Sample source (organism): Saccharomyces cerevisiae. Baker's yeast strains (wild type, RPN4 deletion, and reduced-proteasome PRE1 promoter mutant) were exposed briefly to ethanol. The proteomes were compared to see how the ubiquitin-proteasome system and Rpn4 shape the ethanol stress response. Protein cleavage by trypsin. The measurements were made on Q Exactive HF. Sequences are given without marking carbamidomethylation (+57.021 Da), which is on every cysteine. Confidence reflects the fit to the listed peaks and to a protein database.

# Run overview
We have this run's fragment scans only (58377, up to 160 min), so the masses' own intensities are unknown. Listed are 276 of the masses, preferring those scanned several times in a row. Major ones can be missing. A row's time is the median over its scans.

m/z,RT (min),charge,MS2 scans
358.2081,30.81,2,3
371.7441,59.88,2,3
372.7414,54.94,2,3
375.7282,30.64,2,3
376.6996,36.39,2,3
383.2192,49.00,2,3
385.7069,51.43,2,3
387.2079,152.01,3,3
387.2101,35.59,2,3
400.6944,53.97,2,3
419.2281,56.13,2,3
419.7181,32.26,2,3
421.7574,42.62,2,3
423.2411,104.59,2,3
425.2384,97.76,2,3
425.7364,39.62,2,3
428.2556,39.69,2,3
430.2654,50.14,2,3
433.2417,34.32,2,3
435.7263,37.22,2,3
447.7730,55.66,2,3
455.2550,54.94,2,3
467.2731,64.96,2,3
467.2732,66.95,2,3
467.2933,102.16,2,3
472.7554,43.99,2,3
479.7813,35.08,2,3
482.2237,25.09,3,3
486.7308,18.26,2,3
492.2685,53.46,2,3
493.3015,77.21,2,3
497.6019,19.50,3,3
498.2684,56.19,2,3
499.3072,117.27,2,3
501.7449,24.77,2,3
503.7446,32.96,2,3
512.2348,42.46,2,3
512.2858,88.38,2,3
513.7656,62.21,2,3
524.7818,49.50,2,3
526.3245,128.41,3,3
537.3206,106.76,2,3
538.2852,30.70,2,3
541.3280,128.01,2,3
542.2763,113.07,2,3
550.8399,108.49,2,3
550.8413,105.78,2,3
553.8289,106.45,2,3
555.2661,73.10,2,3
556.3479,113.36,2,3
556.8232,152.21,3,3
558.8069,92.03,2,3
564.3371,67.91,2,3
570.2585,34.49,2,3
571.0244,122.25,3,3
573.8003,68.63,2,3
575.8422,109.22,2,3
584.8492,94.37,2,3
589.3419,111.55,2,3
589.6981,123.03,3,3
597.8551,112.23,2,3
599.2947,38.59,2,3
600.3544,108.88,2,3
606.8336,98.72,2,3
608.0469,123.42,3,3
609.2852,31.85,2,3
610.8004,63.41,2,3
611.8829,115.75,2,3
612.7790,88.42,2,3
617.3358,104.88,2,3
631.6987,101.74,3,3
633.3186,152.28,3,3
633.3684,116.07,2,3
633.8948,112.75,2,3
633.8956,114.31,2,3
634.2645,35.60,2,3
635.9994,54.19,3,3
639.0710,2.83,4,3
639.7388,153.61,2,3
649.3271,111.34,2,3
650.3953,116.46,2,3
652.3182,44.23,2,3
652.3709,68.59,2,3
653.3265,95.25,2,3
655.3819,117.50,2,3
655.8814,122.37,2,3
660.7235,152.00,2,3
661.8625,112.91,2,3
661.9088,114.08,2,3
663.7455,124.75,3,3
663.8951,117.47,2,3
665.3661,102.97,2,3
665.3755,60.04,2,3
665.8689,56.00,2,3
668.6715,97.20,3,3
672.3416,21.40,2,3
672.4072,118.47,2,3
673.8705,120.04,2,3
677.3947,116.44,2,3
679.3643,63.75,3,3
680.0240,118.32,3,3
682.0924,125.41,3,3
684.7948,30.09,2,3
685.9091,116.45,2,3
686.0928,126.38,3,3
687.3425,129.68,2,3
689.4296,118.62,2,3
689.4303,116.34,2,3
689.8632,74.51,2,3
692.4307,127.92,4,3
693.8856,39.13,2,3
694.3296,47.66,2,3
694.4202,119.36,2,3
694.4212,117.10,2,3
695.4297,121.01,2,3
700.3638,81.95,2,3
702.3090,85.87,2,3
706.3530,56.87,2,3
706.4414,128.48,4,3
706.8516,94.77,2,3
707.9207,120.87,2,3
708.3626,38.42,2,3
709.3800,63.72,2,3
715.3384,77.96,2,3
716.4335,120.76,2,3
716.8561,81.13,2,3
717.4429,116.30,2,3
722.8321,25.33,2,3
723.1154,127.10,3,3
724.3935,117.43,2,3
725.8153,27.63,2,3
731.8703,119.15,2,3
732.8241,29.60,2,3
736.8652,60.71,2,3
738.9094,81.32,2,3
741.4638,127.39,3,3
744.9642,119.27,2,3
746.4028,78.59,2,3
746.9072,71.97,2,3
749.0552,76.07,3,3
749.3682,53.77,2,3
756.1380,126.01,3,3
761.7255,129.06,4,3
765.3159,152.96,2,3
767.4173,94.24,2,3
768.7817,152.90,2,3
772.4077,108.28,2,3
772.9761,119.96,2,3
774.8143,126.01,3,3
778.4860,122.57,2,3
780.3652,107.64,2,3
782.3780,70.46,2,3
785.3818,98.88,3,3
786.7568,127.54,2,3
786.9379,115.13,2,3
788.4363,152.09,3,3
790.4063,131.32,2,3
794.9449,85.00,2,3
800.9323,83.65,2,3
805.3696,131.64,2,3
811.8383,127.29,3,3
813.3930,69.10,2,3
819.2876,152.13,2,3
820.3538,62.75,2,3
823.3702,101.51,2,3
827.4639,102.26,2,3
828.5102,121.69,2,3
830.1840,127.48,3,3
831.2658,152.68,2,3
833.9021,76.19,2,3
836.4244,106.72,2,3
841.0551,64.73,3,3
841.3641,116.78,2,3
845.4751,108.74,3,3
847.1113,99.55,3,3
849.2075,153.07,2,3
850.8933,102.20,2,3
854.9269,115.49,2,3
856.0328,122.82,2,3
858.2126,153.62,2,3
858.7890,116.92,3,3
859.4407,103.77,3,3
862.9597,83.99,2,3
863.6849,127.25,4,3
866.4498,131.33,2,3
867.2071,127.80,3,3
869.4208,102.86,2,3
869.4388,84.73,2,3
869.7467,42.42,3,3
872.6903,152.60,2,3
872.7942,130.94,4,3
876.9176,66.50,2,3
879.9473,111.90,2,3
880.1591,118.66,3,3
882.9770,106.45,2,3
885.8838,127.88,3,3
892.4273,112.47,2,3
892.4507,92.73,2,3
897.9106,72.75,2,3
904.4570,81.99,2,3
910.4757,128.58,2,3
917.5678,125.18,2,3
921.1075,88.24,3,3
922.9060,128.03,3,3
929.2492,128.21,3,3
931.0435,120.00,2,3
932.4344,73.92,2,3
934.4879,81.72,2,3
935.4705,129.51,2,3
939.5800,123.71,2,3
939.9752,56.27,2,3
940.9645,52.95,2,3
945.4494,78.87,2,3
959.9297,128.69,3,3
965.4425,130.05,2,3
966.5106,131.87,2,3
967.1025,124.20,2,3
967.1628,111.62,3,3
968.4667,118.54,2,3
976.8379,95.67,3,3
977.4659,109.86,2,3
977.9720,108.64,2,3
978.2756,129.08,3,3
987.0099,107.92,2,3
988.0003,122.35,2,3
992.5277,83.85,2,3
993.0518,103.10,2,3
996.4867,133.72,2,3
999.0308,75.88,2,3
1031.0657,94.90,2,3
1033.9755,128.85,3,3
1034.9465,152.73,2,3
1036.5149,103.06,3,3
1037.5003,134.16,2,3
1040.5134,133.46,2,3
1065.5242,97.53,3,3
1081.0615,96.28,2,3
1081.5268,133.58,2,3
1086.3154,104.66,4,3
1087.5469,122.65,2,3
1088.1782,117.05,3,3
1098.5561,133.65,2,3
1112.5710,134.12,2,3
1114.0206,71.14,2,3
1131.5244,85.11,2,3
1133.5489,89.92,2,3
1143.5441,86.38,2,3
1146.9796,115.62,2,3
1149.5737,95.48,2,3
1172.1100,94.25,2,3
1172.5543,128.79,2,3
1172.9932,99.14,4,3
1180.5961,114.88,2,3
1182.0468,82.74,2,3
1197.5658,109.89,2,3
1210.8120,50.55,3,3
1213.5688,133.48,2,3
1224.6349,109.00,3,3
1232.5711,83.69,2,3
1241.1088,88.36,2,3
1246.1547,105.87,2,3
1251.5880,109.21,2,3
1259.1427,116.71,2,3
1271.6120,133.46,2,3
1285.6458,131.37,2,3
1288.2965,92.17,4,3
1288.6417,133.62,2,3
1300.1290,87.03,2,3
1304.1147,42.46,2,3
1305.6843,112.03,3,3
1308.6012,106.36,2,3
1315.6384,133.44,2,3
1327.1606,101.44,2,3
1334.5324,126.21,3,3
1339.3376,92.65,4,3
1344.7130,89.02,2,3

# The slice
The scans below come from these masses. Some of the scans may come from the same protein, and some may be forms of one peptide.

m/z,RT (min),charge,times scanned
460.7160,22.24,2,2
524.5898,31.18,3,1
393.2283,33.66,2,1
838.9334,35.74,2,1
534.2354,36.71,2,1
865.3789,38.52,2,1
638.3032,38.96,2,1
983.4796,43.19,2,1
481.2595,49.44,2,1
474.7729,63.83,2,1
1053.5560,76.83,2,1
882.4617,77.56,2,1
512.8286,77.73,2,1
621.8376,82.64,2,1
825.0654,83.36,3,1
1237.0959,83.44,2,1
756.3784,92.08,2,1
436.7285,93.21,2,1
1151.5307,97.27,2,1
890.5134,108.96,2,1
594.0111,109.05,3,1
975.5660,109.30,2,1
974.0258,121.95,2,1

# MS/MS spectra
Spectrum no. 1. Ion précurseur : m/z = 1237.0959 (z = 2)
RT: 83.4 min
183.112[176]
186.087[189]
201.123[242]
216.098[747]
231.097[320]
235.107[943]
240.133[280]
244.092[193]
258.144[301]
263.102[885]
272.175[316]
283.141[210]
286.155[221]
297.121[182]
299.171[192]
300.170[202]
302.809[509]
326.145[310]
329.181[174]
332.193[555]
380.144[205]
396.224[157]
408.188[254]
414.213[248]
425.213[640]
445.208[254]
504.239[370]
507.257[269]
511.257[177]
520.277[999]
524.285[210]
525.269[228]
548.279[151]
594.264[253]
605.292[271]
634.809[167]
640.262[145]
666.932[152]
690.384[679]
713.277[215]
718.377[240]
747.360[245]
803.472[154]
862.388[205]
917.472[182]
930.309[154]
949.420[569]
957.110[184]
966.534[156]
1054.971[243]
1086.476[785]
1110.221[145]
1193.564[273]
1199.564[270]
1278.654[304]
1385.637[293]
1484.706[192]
Fragment annotation: 332.193 y3; 504.239 y5; 747.360 y8; 862.388 y9; 949.420 y10; 1086.476 y11; 1199.564 y12; 1385.637 y14; 1484.706 y15; 263.102 b2; 258.144 y2-NH3; 445.208 b4-H2O; 235.107 a2; 299.171 int(GQL)
Likeliest peptide: DFVTEGQLVVADIHSDGSVGDGQK
Conf.: 90%
Alternative assignments: none
Source protein: Endoplasmic reticulum vesicle protein 25 (ERV25, P54837)

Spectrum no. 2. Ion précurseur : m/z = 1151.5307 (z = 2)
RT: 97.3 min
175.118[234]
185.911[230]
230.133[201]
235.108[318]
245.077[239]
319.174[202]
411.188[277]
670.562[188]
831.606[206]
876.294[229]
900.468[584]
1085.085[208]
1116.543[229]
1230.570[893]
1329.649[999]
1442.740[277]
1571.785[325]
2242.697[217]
Fragment annotation: 175.118 y1; 319.174 y3; 900.468 y8; 1116.543 y10; 1230.570 y11; 1329.649 y12; 1442.740 y13; 1571.785 y14; 235.108 int(FS); 245.077 int(DE)
Likeliest peptide: ADEDEGIEIVNTDFSLAYGSR picked at isotope +1
Conf.: 90%
Alternative assignments: none
Source protein: [NU+] prion formation protein 1 (NEW1, Q08972)

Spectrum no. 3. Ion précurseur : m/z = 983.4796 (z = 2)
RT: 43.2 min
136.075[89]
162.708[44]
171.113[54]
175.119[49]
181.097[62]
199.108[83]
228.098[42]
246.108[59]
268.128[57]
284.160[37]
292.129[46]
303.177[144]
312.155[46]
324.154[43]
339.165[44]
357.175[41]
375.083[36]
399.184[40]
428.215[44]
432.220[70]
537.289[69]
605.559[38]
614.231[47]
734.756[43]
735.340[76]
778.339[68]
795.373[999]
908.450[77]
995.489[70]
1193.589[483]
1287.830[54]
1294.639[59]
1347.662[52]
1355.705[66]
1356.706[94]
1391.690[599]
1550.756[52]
Fragment annotation: 175.119 y1; 303.177 y2; 432.220 y3; 795.373 y6; 908.450 y7; 995.489 y8; 1193.589 y10; 1294.639 y11; 1391.690 y12; 778.339 y6-NH3; 312.155 b3-H2O; 399.184 b4-H2O; 171.113 int(TP-CO); 181.097 int(TP-H2O); 199.108 int(TP); 228.098 int(SGT-H2O); 246.108 int(SGT); 357.175 int(GTPT)
Likeliest peptide: ESISGTPTPTSIPHEEQR
Conf.: 99%
Alternative assignments: none
Source protein: Pyridoxamine 5'-phosphate oxidase homolog (YPR172W, Q06608)

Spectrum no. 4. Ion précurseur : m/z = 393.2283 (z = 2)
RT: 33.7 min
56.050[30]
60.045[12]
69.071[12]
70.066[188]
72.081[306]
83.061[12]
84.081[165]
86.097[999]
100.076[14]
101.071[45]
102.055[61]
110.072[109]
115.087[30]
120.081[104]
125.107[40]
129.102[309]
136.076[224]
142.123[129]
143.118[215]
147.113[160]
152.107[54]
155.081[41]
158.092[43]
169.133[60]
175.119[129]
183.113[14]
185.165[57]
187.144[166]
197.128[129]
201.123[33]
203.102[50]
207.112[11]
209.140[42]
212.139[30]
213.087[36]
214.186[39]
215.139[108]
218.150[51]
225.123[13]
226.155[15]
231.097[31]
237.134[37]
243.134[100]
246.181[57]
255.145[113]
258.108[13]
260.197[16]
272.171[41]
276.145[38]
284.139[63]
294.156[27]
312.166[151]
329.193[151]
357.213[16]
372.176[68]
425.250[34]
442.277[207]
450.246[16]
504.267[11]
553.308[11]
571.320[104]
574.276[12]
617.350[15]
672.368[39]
Fragment annotation: 175.119 y1; 272.171 y2; 329.193 y3; 442.277 y4; 571.320 y5; 672.368 y6; 215.139 b2; 158.092 y1-NH3; 255.145 y2-NH3; 312.166 y3-NH3; 425.250 y4-NH3; 553.308 y5-H2O; 197.128 b2-H2O; 187.144 a2; 155.081 int(GP); 203.102 int(TE-CO); 213.087 int(TE-H2O); 225.123 int(EL-H2O); 231.097 int(TE); 243.134 int(EL); 70.066 imm P; 86.097 imm L/I; 102.055 imm E
Likeliest peptide: LTELGPR
Conf.: 99%
Alternative assignments: none
Source protein: Ribosome biogenesis protein SSF1 (SSF1, P38789) (or a close relative)

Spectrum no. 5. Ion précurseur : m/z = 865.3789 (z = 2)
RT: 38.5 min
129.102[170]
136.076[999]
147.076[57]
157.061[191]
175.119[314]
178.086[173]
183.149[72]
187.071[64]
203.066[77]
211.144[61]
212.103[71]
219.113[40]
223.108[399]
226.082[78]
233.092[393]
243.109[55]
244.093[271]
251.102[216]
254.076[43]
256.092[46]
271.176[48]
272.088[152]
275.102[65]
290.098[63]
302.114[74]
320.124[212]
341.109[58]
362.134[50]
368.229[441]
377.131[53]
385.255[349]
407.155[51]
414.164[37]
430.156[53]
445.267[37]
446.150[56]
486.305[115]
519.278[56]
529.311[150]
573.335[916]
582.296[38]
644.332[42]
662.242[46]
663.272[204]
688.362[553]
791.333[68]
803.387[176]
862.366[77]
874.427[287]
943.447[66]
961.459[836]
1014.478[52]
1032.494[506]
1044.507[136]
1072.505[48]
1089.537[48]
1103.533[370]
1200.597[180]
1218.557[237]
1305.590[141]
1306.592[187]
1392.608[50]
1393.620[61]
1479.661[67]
Fragment annotation: 175.119 y1; 385.255 y3; 486.305 y4; 573.335 y5; 688.362 y6; 803.387 y7; 874.427 y8; 961.459 y9; 1032.494 y10; 1103.533 y11; 1218.557 y12; 1305.590 y13; 1479.661 y15; 251.102 b2; 271.176 y2-NH3; 368.229 y3-NH3; 943.447 y9-H2O; 1014.478 y10-H2O; 233.092 b2-H2O; 320.124 b3-H2O; 407.155 b4-H2O; 223.108 a2; 183.149 int(PL-CO); 187.071 int(DA); 203.066 int(SD); 211.144 int(PL); 272.088 int(SSD-H2O); 290.098 int(SSD); 377.131 int(SSSD); 136.076 imm Y; 1306.592 y13 M+1
Likeliest peptide: YSSSSDAASADDSTPLR
Conf.: 99%
Alternative assignments: none
Source protein: Alpha-1,2-mannosyltransferase MNN2 (MNN2, P38069)

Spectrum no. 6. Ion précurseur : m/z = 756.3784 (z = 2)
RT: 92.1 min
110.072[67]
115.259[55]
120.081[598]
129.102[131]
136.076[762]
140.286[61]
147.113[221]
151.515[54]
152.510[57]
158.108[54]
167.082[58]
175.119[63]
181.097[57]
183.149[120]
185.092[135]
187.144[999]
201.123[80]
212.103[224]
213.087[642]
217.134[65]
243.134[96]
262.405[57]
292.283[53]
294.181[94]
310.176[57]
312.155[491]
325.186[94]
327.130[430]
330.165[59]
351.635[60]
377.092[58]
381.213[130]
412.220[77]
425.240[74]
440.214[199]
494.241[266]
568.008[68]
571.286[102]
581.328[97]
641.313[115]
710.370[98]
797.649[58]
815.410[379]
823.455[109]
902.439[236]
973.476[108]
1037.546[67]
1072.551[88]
Fragment annotation: 147.113 y1; 294.181 y2; 571.286 y5; 815.410 y7; 902.439 y8; 973.476 y9; 1072.551 y10; 213.087 b2; 327.130 b3; 440.214 b4; 129.102 y1-H2O; 185.092 a2; 412.220 a4; 212.103 int(PN); 325.186 int(PNL); 120.081 imm F; 136.076 imm Y
Likeliest peptide: DPNLVASPFGGYFK
Conf.: 99%
Alternative assignments: none
Source protein: [NU+] prion formation protein 1 (NEW1, Q08972)

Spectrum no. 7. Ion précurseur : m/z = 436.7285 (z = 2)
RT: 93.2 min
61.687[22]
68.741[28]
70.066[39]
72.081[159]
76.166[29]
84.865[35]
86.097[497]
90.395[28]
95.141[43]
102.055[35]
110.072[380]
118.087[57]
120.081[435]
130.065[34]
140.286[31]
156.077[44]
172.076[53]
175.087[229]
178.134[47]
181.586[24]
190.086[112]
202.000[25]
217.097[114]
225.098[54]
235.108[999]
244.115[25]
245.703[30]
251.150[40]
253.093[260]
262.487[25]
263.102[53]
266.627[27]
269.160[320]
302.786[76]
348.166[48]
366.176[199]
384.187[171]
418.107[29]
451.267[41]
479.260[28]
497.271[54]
Fragment annotation: 269.160 y2; 384.187 y3; 497.271 y4; 263.102 b2; 251.150 y2-H2O; 366.176 y3-H2O; 479.260 y4-H2O; 235.108 a2; 225.098 int(DH-CO); 253.093 int(DH); 86.097 imm L/I; 110.072 imm H; 120.081 imm F
Likeliest peptide: DFLLDHL
Conf.: 95%
Alternative assignments: none
Source protein: [NU+] prion formation protein 1 (NEW1, Q08972)

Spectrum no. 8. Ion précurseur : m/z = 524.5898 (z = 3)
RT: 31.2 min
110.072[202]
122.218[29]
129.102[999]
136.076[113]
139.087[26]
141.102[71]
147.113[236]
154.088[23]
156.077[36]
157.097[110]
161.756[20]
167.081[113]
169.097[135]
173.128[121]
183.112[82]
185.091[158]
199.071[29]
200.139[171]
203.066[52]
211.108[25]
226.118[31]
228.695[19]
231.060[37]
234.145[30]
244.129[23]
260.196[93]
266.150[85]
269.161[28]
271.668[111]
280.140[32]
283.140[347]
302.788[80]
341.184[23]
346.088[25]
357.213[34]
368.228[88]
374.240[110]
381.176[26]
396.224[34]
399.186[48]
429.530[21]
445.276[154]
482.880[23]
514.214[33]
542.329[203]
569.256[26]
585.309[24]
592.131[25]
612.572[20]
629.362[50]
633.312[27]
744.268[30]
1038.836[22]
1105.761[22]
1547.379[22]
Fragment annotation: 147.113 y1; 260.196 y2; 374.240 y3; 445.276 y4; 542.329 y5; 271.668 y5 2+; 629.362 y6; 200.139 b2; 129.102 y1-H2O; 357.213 y3-NH3; 183.112 b2-NH3; 283.140 int(PAN); 346.088 int(DDD); 396.224 int(PANI); 399.186 int(PSVD); 514.214 int(PSVDD)
Likeliest peptide: AKPSVDDDDSPANIK
Conf.: 99%
Alternative assignments: none
Source protein: [NU+] prion formation protein 1 (NEW1, Q08972)

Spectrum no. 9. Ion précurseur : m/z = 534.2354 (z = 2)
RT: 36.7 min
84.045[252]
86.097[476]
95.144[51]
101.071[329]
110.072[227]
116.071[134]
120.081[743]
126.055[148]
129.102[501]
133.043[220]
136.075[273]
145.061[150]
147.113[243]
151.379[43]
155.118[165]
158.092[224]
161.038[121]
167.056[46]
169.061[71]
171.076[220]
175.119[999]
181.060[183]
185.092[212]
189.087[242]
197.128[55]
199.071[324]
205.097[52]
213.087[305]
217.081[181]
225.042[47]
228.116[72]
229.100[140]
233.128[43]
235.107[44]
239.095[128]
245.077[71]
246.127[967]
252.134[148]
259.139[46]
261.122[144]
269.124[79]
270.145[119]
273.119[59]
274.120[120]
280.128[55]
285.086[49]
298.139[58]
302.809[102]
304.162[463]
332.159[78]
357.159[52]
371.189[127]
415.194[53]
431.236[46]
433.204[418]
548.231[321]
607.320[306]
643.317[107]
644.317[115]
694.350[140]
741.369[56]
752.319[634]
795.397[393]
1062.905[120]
Fragment annotation: 175.119 y1; 304.162 y2; 433.204 y3; 548.231 y4; 752.319 y6; 217.081 b2; 158.092 y1-NH3; 415.194 y3-H2O; 199.071 b2-H2O; 298.139 b3-H2O; 189.087 a2; 84.045 imm E-H2O; 120.081 imm F
Likeliest peptide: ESVGFDEER
Conf.: 99%
Alternative assignments: none
Source protein: [NU+] prion formation protein 1 (NEW1, Q08972)

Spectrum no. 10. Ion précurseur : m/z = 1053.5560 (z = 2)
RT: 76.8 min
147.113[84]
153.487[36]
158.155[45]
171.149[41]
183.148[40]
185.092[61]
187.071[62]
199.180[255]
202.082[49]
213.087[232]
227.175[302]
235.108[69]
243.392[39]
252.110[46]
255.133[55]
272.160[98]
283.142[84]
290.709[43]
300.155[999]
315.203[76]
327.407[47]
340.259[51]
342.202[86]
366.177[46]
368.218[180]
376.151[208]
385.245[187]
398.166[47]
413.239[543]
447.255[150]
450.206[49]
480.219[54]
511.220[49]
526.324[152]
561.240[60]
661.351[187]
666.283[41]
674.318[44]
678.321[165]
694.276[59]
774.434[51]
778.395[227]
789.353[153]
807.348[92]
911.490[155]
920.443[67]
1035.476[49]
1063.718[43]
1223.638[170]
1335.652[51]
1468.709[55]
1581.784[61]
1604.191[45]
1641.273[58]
Fragment annotation: 147.113 y1; 447.255 y4; 661.351 y6; 774.434 y7; 911.490 y8; 1223.638 y11; 187.071 b2; 300.155 b3; 413.239 b4; 526.324 b5; 1335.652 y12-NH3; 272.160 a3; 385.245 a4; 199.180 int(IL-CO); 202.082 int(SN); 227.175 int(IL); 252.110 int(NH); 340.259 int(ILL); 342.202 int(DIL); 366.177 int(HLD); 480.219 int(NHLD); 678.321 int(PTNHLD)
Likeliest peptide: ADILLLDEPTNHLDVSNVK
Conf.: 99%
Alternative assignments: none
Source protein: [NU+] prion formation protein 1 (NEW1, Q08972)

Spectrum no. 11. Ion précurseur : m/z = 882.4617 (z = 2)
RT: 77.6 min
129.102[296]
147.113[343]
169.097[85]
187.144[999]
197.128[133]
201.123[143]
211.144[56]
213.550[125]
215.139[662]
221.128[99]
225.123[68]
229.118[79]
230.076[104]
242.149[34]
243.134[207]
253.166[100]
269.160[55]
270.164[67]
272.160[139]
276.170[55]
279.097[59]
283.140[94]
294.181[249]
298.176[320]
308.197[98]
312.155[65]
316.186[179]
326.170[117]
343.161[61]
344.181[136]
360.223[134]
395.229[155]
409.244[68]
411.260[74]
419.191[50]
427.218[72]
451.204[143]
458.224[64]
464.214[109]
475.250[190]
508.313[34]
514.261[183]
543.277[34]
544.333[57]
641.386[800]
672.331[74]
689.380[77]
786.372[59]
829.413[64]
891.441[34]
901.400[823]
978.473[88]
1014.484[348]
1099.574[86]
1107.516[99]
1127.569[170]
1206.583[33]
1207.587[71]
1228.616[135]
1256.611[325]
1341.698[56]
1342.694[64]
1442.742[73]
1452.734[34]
Fragment annotation: 147.113 y1; 294.181 y2; 395.229 y3; 508.313 y4; 514.261 b4; 672.331 b6; 786.372 b7; 901.400 b8; 451.204 b8 2+; 1014.484 b9; 1127.569 b10; 1256.611 b11; 129.102 y1-H2O; 276.170 y2-H2O; 253.166 b2-NH3; 1452.734 b13-H2O; 1099.574 a10; 1228.616 a11; 326.170 int(ELT-H2O); 343.161 int(NDL); 344.181 int(ELT)
Likeliest peptide: IREDSANDLLELTFK
Conf.: 99%
Alternative assignments: none
Source protein: [NU+] prion formation protein 1 (NEW1, Q08972)

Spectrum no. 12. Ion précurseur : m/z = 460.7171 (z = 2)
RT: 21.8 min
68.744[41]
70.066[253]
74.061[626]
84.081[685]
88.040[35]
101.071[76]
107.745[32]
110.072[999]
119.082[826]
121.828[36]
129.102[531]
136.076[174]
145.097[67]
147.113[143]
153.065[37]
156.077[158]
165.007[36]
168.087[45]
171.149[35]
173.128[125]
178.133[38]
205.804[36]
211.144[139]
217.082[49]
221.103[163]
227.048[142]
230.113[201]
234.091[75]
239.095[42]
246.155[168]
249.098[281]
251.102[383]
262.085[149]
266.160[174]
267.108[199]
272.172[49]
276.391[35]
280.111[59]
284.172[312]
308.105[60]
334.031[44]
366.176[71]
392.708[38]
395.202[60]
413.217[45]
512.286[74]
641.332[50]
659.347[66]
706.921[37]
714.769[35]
Fragment annotation: 147.113 y1; 284.172 y2; 413.217 y3; 512.286 y4; 659.347 y5; 262.085 b2; 129.102 y1-H2O; 266.160 y2-H2O; 395.202 y3-H2O; 641.332 y5-H2O; 74.061 a1; 234.091 a2; 366.176 int(VEH); 84.081 imm K-NH3; 110.072 imm H
Likeliest peptide: TCFVEHK
Conf.: 99%
Alternative assignments: none
Source protein: [NU+] prion formation protein 1 (NEW1, Q08972)

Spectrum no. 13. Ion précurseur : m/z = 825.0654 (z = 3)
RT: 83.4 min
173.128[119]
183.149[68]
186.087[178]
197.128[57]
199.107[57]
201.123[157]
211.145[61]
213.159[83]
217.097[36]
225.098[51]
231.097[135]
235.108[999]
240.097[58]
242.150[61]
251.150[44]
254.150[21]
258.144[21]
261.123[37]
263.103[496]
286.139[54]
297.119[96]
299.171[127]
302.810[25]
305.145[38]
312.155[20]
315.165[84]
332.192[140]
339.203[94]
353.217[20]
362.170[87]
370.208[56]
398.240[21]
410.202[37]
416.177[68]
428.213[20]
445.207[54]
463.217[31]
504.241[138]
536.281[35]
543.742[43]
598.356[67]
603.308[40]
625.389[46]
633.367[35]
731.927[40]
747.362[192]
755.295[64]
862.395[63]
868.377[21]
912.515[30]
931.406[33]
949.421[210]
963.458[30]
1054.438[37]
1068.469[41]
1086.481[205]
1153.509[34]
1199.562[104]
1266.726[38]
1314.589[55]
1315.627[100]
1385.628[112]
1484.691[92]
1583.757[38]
The same neutral mass as scan 1, at another charge and at about the same time. Shared peaks include that scan's y5, y8, y9, y10, y11, y12, y14 and y15.
Fragment annotation: 332.192 y3; 504.241 y5; 603.308 y6; 747.362 y8; 862.395 y9; 949.421 y10; 1086.481 y11; 543.742 y11 2+; 1199.562 y12; 1314.589 y13; 1385.628 y14; 1484.691 y15; 1583.757 y16; 263.103 b2; 362.170 b3; 463.217 b4; 258.144 y2-NH3; 315.165 y3-NH3; 931.406 y10-H2O; 1068.469 y11-H2O; 445.207 b4-H2O; 235.108 a2; 173.128 int(VT-CO); 186.087 int(GQ); 201.123 int(VT); 213.159 int(LV); 225.098 int(HS); 231.097 int(TE); 242.150 int(QL); 251.150 int(IH); 286.139 int(VAD); 299.171 int(GQL); 398.240 int(GQLV); 416.177 int(TEGQ); 428.213 int(EGQL)
Likeliest peptide: DFVTEGQLVVADIHSDGSVGDGQK
Conf.: 99%
Alternative assignments: none
Source protein: Endoplasmic reticulum vesicle protein 25 (ERV25, P54837)

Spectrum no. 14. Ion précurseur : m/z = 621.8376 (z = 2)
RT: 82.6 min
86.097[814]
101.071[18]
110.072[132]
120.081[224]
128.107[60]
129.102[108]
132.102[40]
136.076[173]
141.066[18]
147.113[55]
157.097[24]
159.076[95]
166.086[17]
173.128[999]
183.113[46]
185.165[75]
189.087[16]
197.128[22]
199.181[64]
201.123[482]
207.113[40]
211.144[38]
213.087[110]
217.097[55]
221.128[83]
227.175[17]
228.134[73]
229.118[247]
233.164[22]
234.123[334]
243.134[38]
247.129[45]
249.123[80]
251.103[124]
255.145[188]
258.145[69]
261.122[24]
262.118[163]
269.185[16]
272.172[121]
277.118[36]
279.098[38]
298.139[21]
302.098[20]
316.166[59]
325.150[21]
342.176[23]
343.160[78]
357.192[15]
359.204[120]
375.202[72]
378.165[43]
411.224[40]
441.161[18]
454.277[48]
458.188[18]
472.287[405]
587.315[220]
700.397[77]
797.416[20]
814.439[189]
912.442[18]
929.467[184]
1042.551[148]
Fragment annotation: 272.172 y2; 359.204 y3; 472.287 y4; 587.315 y5; 700.397 y6; 814.439 y7; 929.467 y8; 1042.551 y9; 201.123 b2; 255.145 y2-NH3; 342.176 y3-NH3; 454.277 y4-H2O; 797.416 y7-NH3; 912.442 y8-NH3; 183.113 b2-H2O; 411.224 b4-H2O; 173.128 a2; 199.181 int(IL-CO); 227.175 int(IL); 228.134 int(NL); 229.118 int(LD); 343.160 int(LDN); 458.188 int(DNLD); 86.097 imm L/I
Likeliest peptide: SILDNLDLSPR
Conf.: 99%
Alternative assignments: none
Source protein: [NU+] prion formation protein 1 (NEW1, Q08972)

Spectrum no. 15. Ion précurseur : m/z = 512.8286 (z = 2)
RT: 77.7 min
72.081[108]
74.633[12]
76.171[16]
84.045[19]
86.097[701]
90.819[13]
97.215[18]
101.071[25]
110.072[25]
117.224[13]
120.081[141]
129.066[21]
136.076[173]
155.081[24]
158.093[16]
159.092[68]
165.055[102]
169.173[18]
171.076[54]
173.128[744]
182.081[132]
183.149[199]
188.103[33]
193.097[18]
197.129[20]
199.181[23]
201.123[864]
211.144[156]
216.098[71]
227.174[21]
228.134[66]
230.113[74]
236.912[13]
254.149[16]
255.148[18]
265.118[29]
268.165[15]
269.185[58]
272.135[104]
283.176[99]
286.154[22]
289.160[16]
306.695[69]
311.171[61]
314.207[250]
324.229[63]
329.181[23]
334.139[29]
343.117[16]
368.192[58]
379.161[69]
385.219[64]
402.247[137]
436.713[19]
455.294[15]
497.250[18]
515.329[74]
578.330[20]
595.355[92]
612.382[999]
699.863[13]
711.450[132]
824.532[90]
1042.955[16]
Fragment annotation: 289.160 y2; 402.247 y3; 515.329 y4; 612.382 y5; 306.695 y5 2+; 711.450 y6; 824.532 y7; 201.123 b2; 314.207 b3; 158.093 y1-NH3; 272.135 y2-NH3; 385.219 y3-NH3; 595.355 y5-NH3; 173.128 a2; 183.149 int(PI-CO); 197.129 int(VP); 199.181 int(LL-CO); 211.144 int(PI); 227.174 int(LL); 228.134 int(LN); 324.229 int(PIL); 72.081 imm V; 86.097 imm L/I
Likeliest peptide: SLLVPILNR
Conf.: 99%
Alternative assignments: none
Source protein: [NU+] prion formation protein 1 (NEW1, Q08972)

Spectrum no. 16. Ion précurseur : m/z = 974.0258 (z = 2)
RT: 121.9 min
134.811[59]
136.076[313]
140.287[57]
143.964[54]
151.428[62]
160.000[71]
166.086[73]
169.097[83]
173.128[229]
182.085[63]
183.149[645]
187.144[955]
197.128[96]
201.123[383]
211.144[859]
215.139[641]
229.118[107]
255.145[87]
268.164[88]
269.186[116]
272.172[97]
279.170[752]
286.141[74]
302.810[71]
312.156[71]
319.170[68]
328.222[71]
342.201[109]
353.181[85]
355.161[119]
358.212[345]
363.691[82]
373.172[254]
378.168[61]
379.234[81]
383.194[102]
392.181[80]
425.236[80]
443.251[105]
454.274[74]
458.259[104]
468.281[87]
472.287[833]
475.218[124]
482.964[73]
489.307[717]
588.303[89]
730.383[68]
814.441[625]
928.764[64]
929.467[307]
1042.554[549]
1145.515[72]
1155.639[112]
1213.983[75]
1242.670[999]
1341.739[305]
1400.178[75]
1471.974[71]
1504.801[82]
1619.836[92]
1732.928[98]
Relative to scan 14, the neutral mass is about 704.38 Da heavier. Shared peaks include scan 14's y2, y4, y7, y8 and y9.
Fragment annotation: 272.172 y2; 472.287 y4; 814.441 y7; 929.467 y8; 1042.554 y9; 1155.639 y10; 1242.670 y11; 1341.739 y12; 1504.801 y13; 1619.836 y14; 215.139 b2; 328.222 b3; 443.251 b4; 255.145 y2-NH3; 454.274 y4-H2O; 197.128 b2-H2O; 425.236 b4-H2O; 588.303 b5-H2O; 187.144 a2; 173.128 int(SI-CO); 201.123 int(SI); 229.118 int(LD); 342.201 int(LLD); 378.168 int(DYV); 392.181 int(LDY); 136.076 imm Y
Likeliest peptide: TLLDYVSILDNLDLSPR
Conf.: 99%
Alternative assignments: none
Source protein: [NU+] prion formation protein 1 (NEW1, Q08972)

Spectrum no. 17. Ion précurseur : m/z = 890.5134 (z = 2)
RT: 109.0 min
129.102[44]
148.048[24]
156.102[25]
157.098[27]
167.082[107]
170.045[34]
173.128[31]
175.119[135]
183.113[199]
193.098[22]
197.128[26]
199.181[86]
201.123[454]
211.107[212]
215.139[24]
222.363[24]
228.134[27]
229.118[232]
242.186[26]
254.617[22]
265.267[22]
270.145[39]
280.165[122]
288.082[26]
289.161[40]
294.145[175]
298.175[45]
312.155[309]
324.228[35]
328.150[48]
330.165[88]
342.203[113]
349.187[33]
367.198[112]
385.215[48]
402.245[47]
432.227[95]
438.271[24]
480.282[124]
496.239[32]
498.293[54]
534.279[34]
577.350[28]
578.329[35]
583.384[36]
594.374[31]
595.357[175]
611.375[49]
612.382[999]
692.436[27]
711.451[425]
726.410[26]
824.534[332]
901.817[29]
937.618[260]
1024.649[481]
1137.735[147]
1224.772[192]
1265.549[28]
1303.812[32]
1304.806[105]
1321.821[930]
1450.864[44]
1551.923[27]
Against scan 15, the neutral mass is about 755.37 Da heavier. The peaks in common include scan 15's y2, y3, y5, y6 and y7.
Fragment annotation: 175.119 y1; 289.161 y2; 402.245 y3; 612.382 y5; 711.451 y6; 824.534 y7; 937.618 y8; 1024.649 y9; 1137.735 y10; 1224.772 y11; 1321.821 y12; 1450.864 y13; 1551.923 y14; 229.118 b2; 330.165 b3; 385.215 y3-NH3; 595.357 y5-NH3; 1303.812 y12-H2O; 211.107 b2-H2O; 312.155 b3-H2O; 201.123 a2; 197.128 int(VP); 228.134 int(LN); 280.165 int(PSL-H2O); 298.175 int(PSL); 324.228 int(PIL); 328.150 int(TEP); 438.271 int(PILN); 498.293 int(PSLSL); 611.375 int(PSLSLL)
Likeliest peptide: EVTEPSLSLLVPILNR
Conf.: 99%
Alternative assignments: none
Source protein: [NU+] prion formation protein 1 (NEW1, Q08972)

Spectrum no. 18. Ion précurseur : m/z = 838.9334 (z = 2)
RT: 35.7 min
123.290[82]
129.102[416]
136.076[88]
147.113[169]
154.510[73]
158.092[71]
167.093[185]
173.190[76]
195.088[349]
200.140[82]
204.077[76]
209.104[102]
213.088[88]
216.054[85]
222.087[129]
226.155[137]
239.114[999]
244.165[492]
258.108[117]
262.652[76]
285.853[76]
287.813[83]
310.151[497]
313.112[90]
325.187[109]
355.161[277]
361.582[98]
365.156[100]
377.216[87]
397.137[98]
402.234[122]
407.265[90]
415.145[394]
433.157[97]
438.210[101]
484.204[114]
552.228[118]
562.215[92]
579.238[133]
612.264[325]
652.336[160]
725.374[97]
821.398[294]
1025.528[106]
Fragment annotation: 147.113 y1; 244.165 y2; 1025.528 y9; 239.114 b2; 310.151 b3; 438.210 b4; 652.336 b6; 129.102 y1-H2O; 226.155 y2-H2O; 355.161 int(PEQ); 484.204 int(PEQE); 612.264 int(PEQEQ)
Likeliest peptide: THAQLTPEQEQGIPK
Conf.: 90%
Alternative assignments: none
Source protein: Ribosome biogenesis protein SSF1 (SSF1, P38789)

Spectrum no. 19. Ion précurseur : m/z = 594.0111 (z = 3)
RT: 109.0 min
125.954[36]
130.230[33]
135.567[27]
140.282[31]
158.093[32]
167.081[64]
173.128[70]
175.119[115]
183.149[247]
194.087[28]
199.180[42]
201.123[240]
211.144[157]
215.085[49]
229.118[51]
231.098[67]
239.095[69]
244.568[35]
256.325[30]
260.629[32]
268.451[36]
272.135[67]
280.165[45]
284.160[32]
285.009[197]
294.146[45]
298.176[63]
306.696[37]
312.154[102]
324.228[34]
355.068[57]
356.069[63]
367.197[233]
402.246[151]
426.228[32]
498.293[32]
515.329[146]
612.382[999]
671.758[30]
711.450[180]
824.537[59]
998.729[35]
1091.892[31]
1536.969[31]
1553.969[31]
The same neutral mass as scan 17, in a different charge state and at about the same time. Recurring here: that scan's b2, y1, y3, y5, y6 and y7.
Fragment annotation: 175.119 y1; 402.246 y3; 515.329 y4; 612.382 y5; 306.696 y5 2+; 711.450 y6; 824.537 y7; 229.118 b2; 158.093 y1-NH3; 272.135 y2-NH3; 312.154 b3-H2O; 201.123 a2; 183.149 int(PI-CO); 211.144 int(PI); 231.098 int(TE); 280.165 int(PSL-H2O); 298.176 int(PSL); 324.228 int(PIL); 498.293 int(PSLSL)
Likeliest peptide: EVTEPSLSLLVPILNR
Conf.: 90%
Alternative assignments: none
Source protein: [NU+] prion formation protein 1 (NEW1, Q08972)

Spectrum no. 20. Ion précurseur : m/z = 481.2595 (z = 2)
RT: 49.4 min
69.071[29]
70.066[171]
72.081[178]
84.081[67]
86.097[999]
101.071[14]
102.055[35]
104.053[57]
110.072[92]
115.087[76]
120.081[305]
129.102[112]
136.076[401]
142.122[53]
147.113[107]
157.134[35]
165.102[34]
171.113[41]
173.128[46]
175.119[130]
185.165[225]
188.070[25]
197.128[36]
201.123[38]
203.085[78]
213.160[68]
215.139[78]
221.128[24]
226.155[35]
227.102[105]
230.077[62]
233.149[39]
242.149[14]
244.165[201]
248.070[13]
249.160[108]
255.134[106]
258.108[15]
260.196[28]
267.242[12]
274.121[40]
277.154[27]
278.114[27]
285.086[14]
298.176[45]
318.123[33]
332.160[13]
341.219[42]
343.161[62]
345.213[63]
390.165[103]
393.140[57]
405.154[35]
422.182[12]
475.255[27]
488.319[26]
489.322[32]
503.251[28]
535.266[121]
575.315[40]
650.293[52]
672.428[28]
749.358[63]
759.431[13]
Fragment annotation: 175.119 y1; 422.182 y3; 535.266 y4; 650.293 y5; 749.358 y6; 213.160 b2; 318.123 y2-NH3; 405.154 y3-NH3; 185.165 a2; 72.081 imm V; 86.097 imm L/I
Likeliest peptide: IVVDLSCR
Conf.: 80%
Alternative assignments: none

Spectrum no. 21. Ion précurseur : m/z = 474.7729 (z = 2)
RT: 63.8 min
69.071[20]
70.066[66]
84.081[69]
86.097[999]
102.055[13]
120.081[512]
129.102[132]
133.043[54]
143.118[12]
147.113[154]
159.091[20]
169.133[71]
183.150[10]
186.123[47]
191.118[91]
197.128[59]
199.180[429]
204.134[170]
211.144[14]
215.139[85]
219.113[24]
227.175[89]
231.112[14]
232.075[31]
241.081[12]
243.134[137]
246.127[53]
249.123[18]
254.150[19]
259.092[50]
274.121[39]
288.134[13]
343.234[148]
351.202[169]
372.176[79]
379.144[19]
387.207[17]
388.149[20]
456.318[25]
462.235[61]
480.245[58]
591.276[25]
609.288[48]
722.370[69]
Fragment annotation: 147.113 y1; 204.134 y2; 351.202 y3; 480.245 y4; 609.288 y5; 722.370 y6; 227.175 b2; 129.102 y1-H2O; 186.123 y2-H2O; 462.235 y4-H2O; 591.276 y5-H2O; 199.180 a2; 215.139 int(IE-CO); 241.081 int(EE-H2O); 243.134 int(IE); 259.092 int(EE); 372.176 int(IEE); 84.081 imm K-NH3; 86.097 imm L/I; 102.055 imm E; 120.081 imm F
Likeliest peptide: LIIEEFGK
Conf.: 99%
Alternative assignments: none
Source protein: [NU+] prion formation protein 1 (NEW1, Q08972)

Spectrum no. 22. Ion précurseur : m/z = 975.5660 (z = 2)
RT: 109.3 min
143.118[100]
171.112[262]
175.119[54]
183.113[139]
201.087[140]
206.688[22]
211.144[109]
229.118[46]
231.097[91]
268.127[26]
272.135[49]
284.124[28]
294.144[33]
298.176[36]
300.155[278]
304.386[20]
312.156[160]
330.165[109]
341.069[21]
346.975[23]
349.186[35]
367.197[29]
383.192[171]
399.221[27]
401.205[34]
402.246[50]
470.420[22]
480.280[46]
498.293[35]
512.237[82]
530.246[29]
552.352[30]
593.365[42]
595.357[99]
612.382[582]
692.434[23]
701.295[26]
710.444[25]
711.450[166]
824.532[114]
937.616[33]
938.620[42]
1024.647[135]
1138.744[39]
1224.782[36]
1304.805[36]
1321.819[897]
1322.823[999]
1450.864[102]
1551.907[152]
Against scan 17, the neutral mass is about 170.11 Da heavier. The peaks in common include scan 17's y5, y6, y7, y8, y9, y12, y13 and y14. Moved by the same mass: scan 17's b2 to 399.221 (b4 here).
Fragment annotation: 175.119 y1; 402.246 y3; 612.382 y5; 711.450 y6; 824.532 y7; 937.616 y8; 1024.647 y9; 1321.819 y12; 1450.864 y13; 1551.907 y14; 171.112 b2; 300.155 b3; 399.221 b4; 272.135 y2-NH3; 595.357 y5-NH3; 1304.805 y12-NH3; 143.118 a2; 201.087 int(AE); 211.144 int(PI); 229.118 int(EV); 231.097 int(TE); 298.176 int(PSL); 312.156 int(EVT-H2O); 330.165 int(EVT); 401.205 int(AEVT); 498.293 int(PSLSL); 1322.823 y12 M+1
Likeliest peptide: VAEVTEPSLSLLVPILNR
Conf.: 99%
Alternative assignments: none
Source protein: [NU+] prion formation protein 1 (NEW1, Q08972)

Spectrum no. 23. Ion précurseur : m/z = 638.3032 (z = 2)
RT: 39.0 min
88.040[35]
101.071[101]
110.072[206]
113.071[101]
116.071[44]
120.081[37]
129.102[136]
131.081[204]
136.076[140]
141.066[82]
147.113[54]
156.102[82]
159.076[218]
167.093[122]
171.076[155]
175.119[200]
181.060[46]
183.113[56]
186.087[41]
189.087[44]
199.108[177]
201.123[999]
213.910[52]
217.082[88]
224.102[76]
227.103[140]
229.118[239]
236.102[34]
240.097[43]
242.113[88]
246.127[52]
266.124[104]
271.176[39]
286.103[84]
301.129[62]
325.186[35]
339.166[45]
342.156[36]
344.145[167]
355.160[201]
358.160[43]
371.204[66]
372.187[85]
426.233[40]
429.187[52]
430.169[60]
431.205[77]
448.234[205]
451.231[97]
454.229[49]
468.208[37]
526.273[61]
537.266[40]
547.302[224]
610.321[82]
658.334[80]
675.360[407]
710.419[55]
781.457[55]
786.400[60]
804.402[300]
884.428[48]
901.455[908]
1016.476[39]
Fragment annotation: 175.119 y1; 448.234 y3; 547.302 y4; 675.360 y5; 804.402 y6; 901.455 y7; 451.231 y7 2+; 1016.476 y8; 159.076 b2; 271.176 y2-NH3; 431.205 y3-NH3; 658.334 y5-NH3; 884.428 y7-NH3; 141.066 b2-H2O; 242.113 b3-H2O; 131.081 a2; 171.076 int(ST-H2O); 189.087 int(ST); 199.108 int(PE-CO); 217.082 int(TD); 227.103 int(PE); 355.160 int(PEQ); 454.229 int(PEQV); 88.040 imm D; 101.071 imm Q
Likeliest peptide: ASTDPEQVCIR
Conf.: 99%
Alternative assignments: none
Source protein: Endoplasmic reticulum vesicle protein 25 (ERV25, P54837)

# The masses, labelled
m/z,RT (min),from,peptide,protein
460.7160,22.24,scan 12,TCFVEHK,NEW1
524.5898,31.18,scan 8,AKPSVDDDDSPANIK,NEW1
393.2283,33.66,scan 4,LTELGPR,SSF1 (or a close relative)
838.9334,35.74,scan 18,THAQLTPEQEQGIPK,SSF1
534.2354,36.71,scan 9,ESVGFDEER,NEW1
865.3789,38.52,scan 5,YSSSSDAASADDSTPLR,MNN2
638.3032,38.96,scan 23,ASTDPEQVCIR,ERV25
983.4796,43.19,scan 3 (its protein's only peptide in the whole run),ESISGTPTPTSIPHEEQR,YPR172W (rests on one peptide)
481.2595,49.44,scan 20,IVVDLSCR (uncertain),-
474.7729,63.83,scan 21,LIIEEFGK,NEW1
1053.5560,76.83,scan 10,ADILLLDEPTNHLDVSNVK,NEW1
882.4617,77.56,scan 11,IREDSANDLLELTFK,NEW1
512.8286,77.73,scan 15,SLLVPILNR,NEW1
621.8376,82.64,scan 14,SILDNLDLSPR,NEW1
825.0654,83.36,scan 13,DFVTEGQLVVADIHSDGSVGDGQK,ERV25
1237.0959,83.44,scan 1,DFVTEGQLVVADIHSDGSVGDGQK,ERV25
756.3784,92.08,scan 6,DPNLVASPFGGYFK,NEW1
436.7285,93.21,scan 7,DFLLDHL,NEW1
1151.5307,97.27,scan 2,ADEDEGIEIVNTDFSLAYGSR picked at isotope +1,NEW1
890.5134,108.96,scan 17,EVTEPSLSLLVPILNR,NEW1
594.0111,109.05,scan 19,EVTEPSLSLLVPILNR,NEW1
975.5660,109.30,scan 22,VAEVTEPSLSLLVPILNR,NEW1
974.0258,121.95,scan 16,TLLDYVSILDNLDLSPR,NEW1

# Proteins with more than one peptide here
- Scans 1, 13 and 23: 2 peptides of Endoplasmic reticulum vesicle protein 25 (ERV25, P54837). These scans cover residues 27-61 of its 211 residues.
- Scans 2, 6, 7, 8, 9, 10, 11, 12, 14, 15, 16, 17, 19, 21 and 22: 14 peptides of [NU+] prion formation protein 1 (NEW1, Q08972). These scans cover residues 19-32, 163-170, 294-308, 332-348, 375-392, 481-487, 564-584, 633-639, 672-680, 706-724 and 1137-1151 of its 1196 residues.
- Scans 4 and 18: 2 peptides of Ribosome biogenesis protein SSF1 (SSF1, P38789). These scans cover residues 10-24 and 328-334 of its 453 residues. 1 of the peptides could also come from a close relative.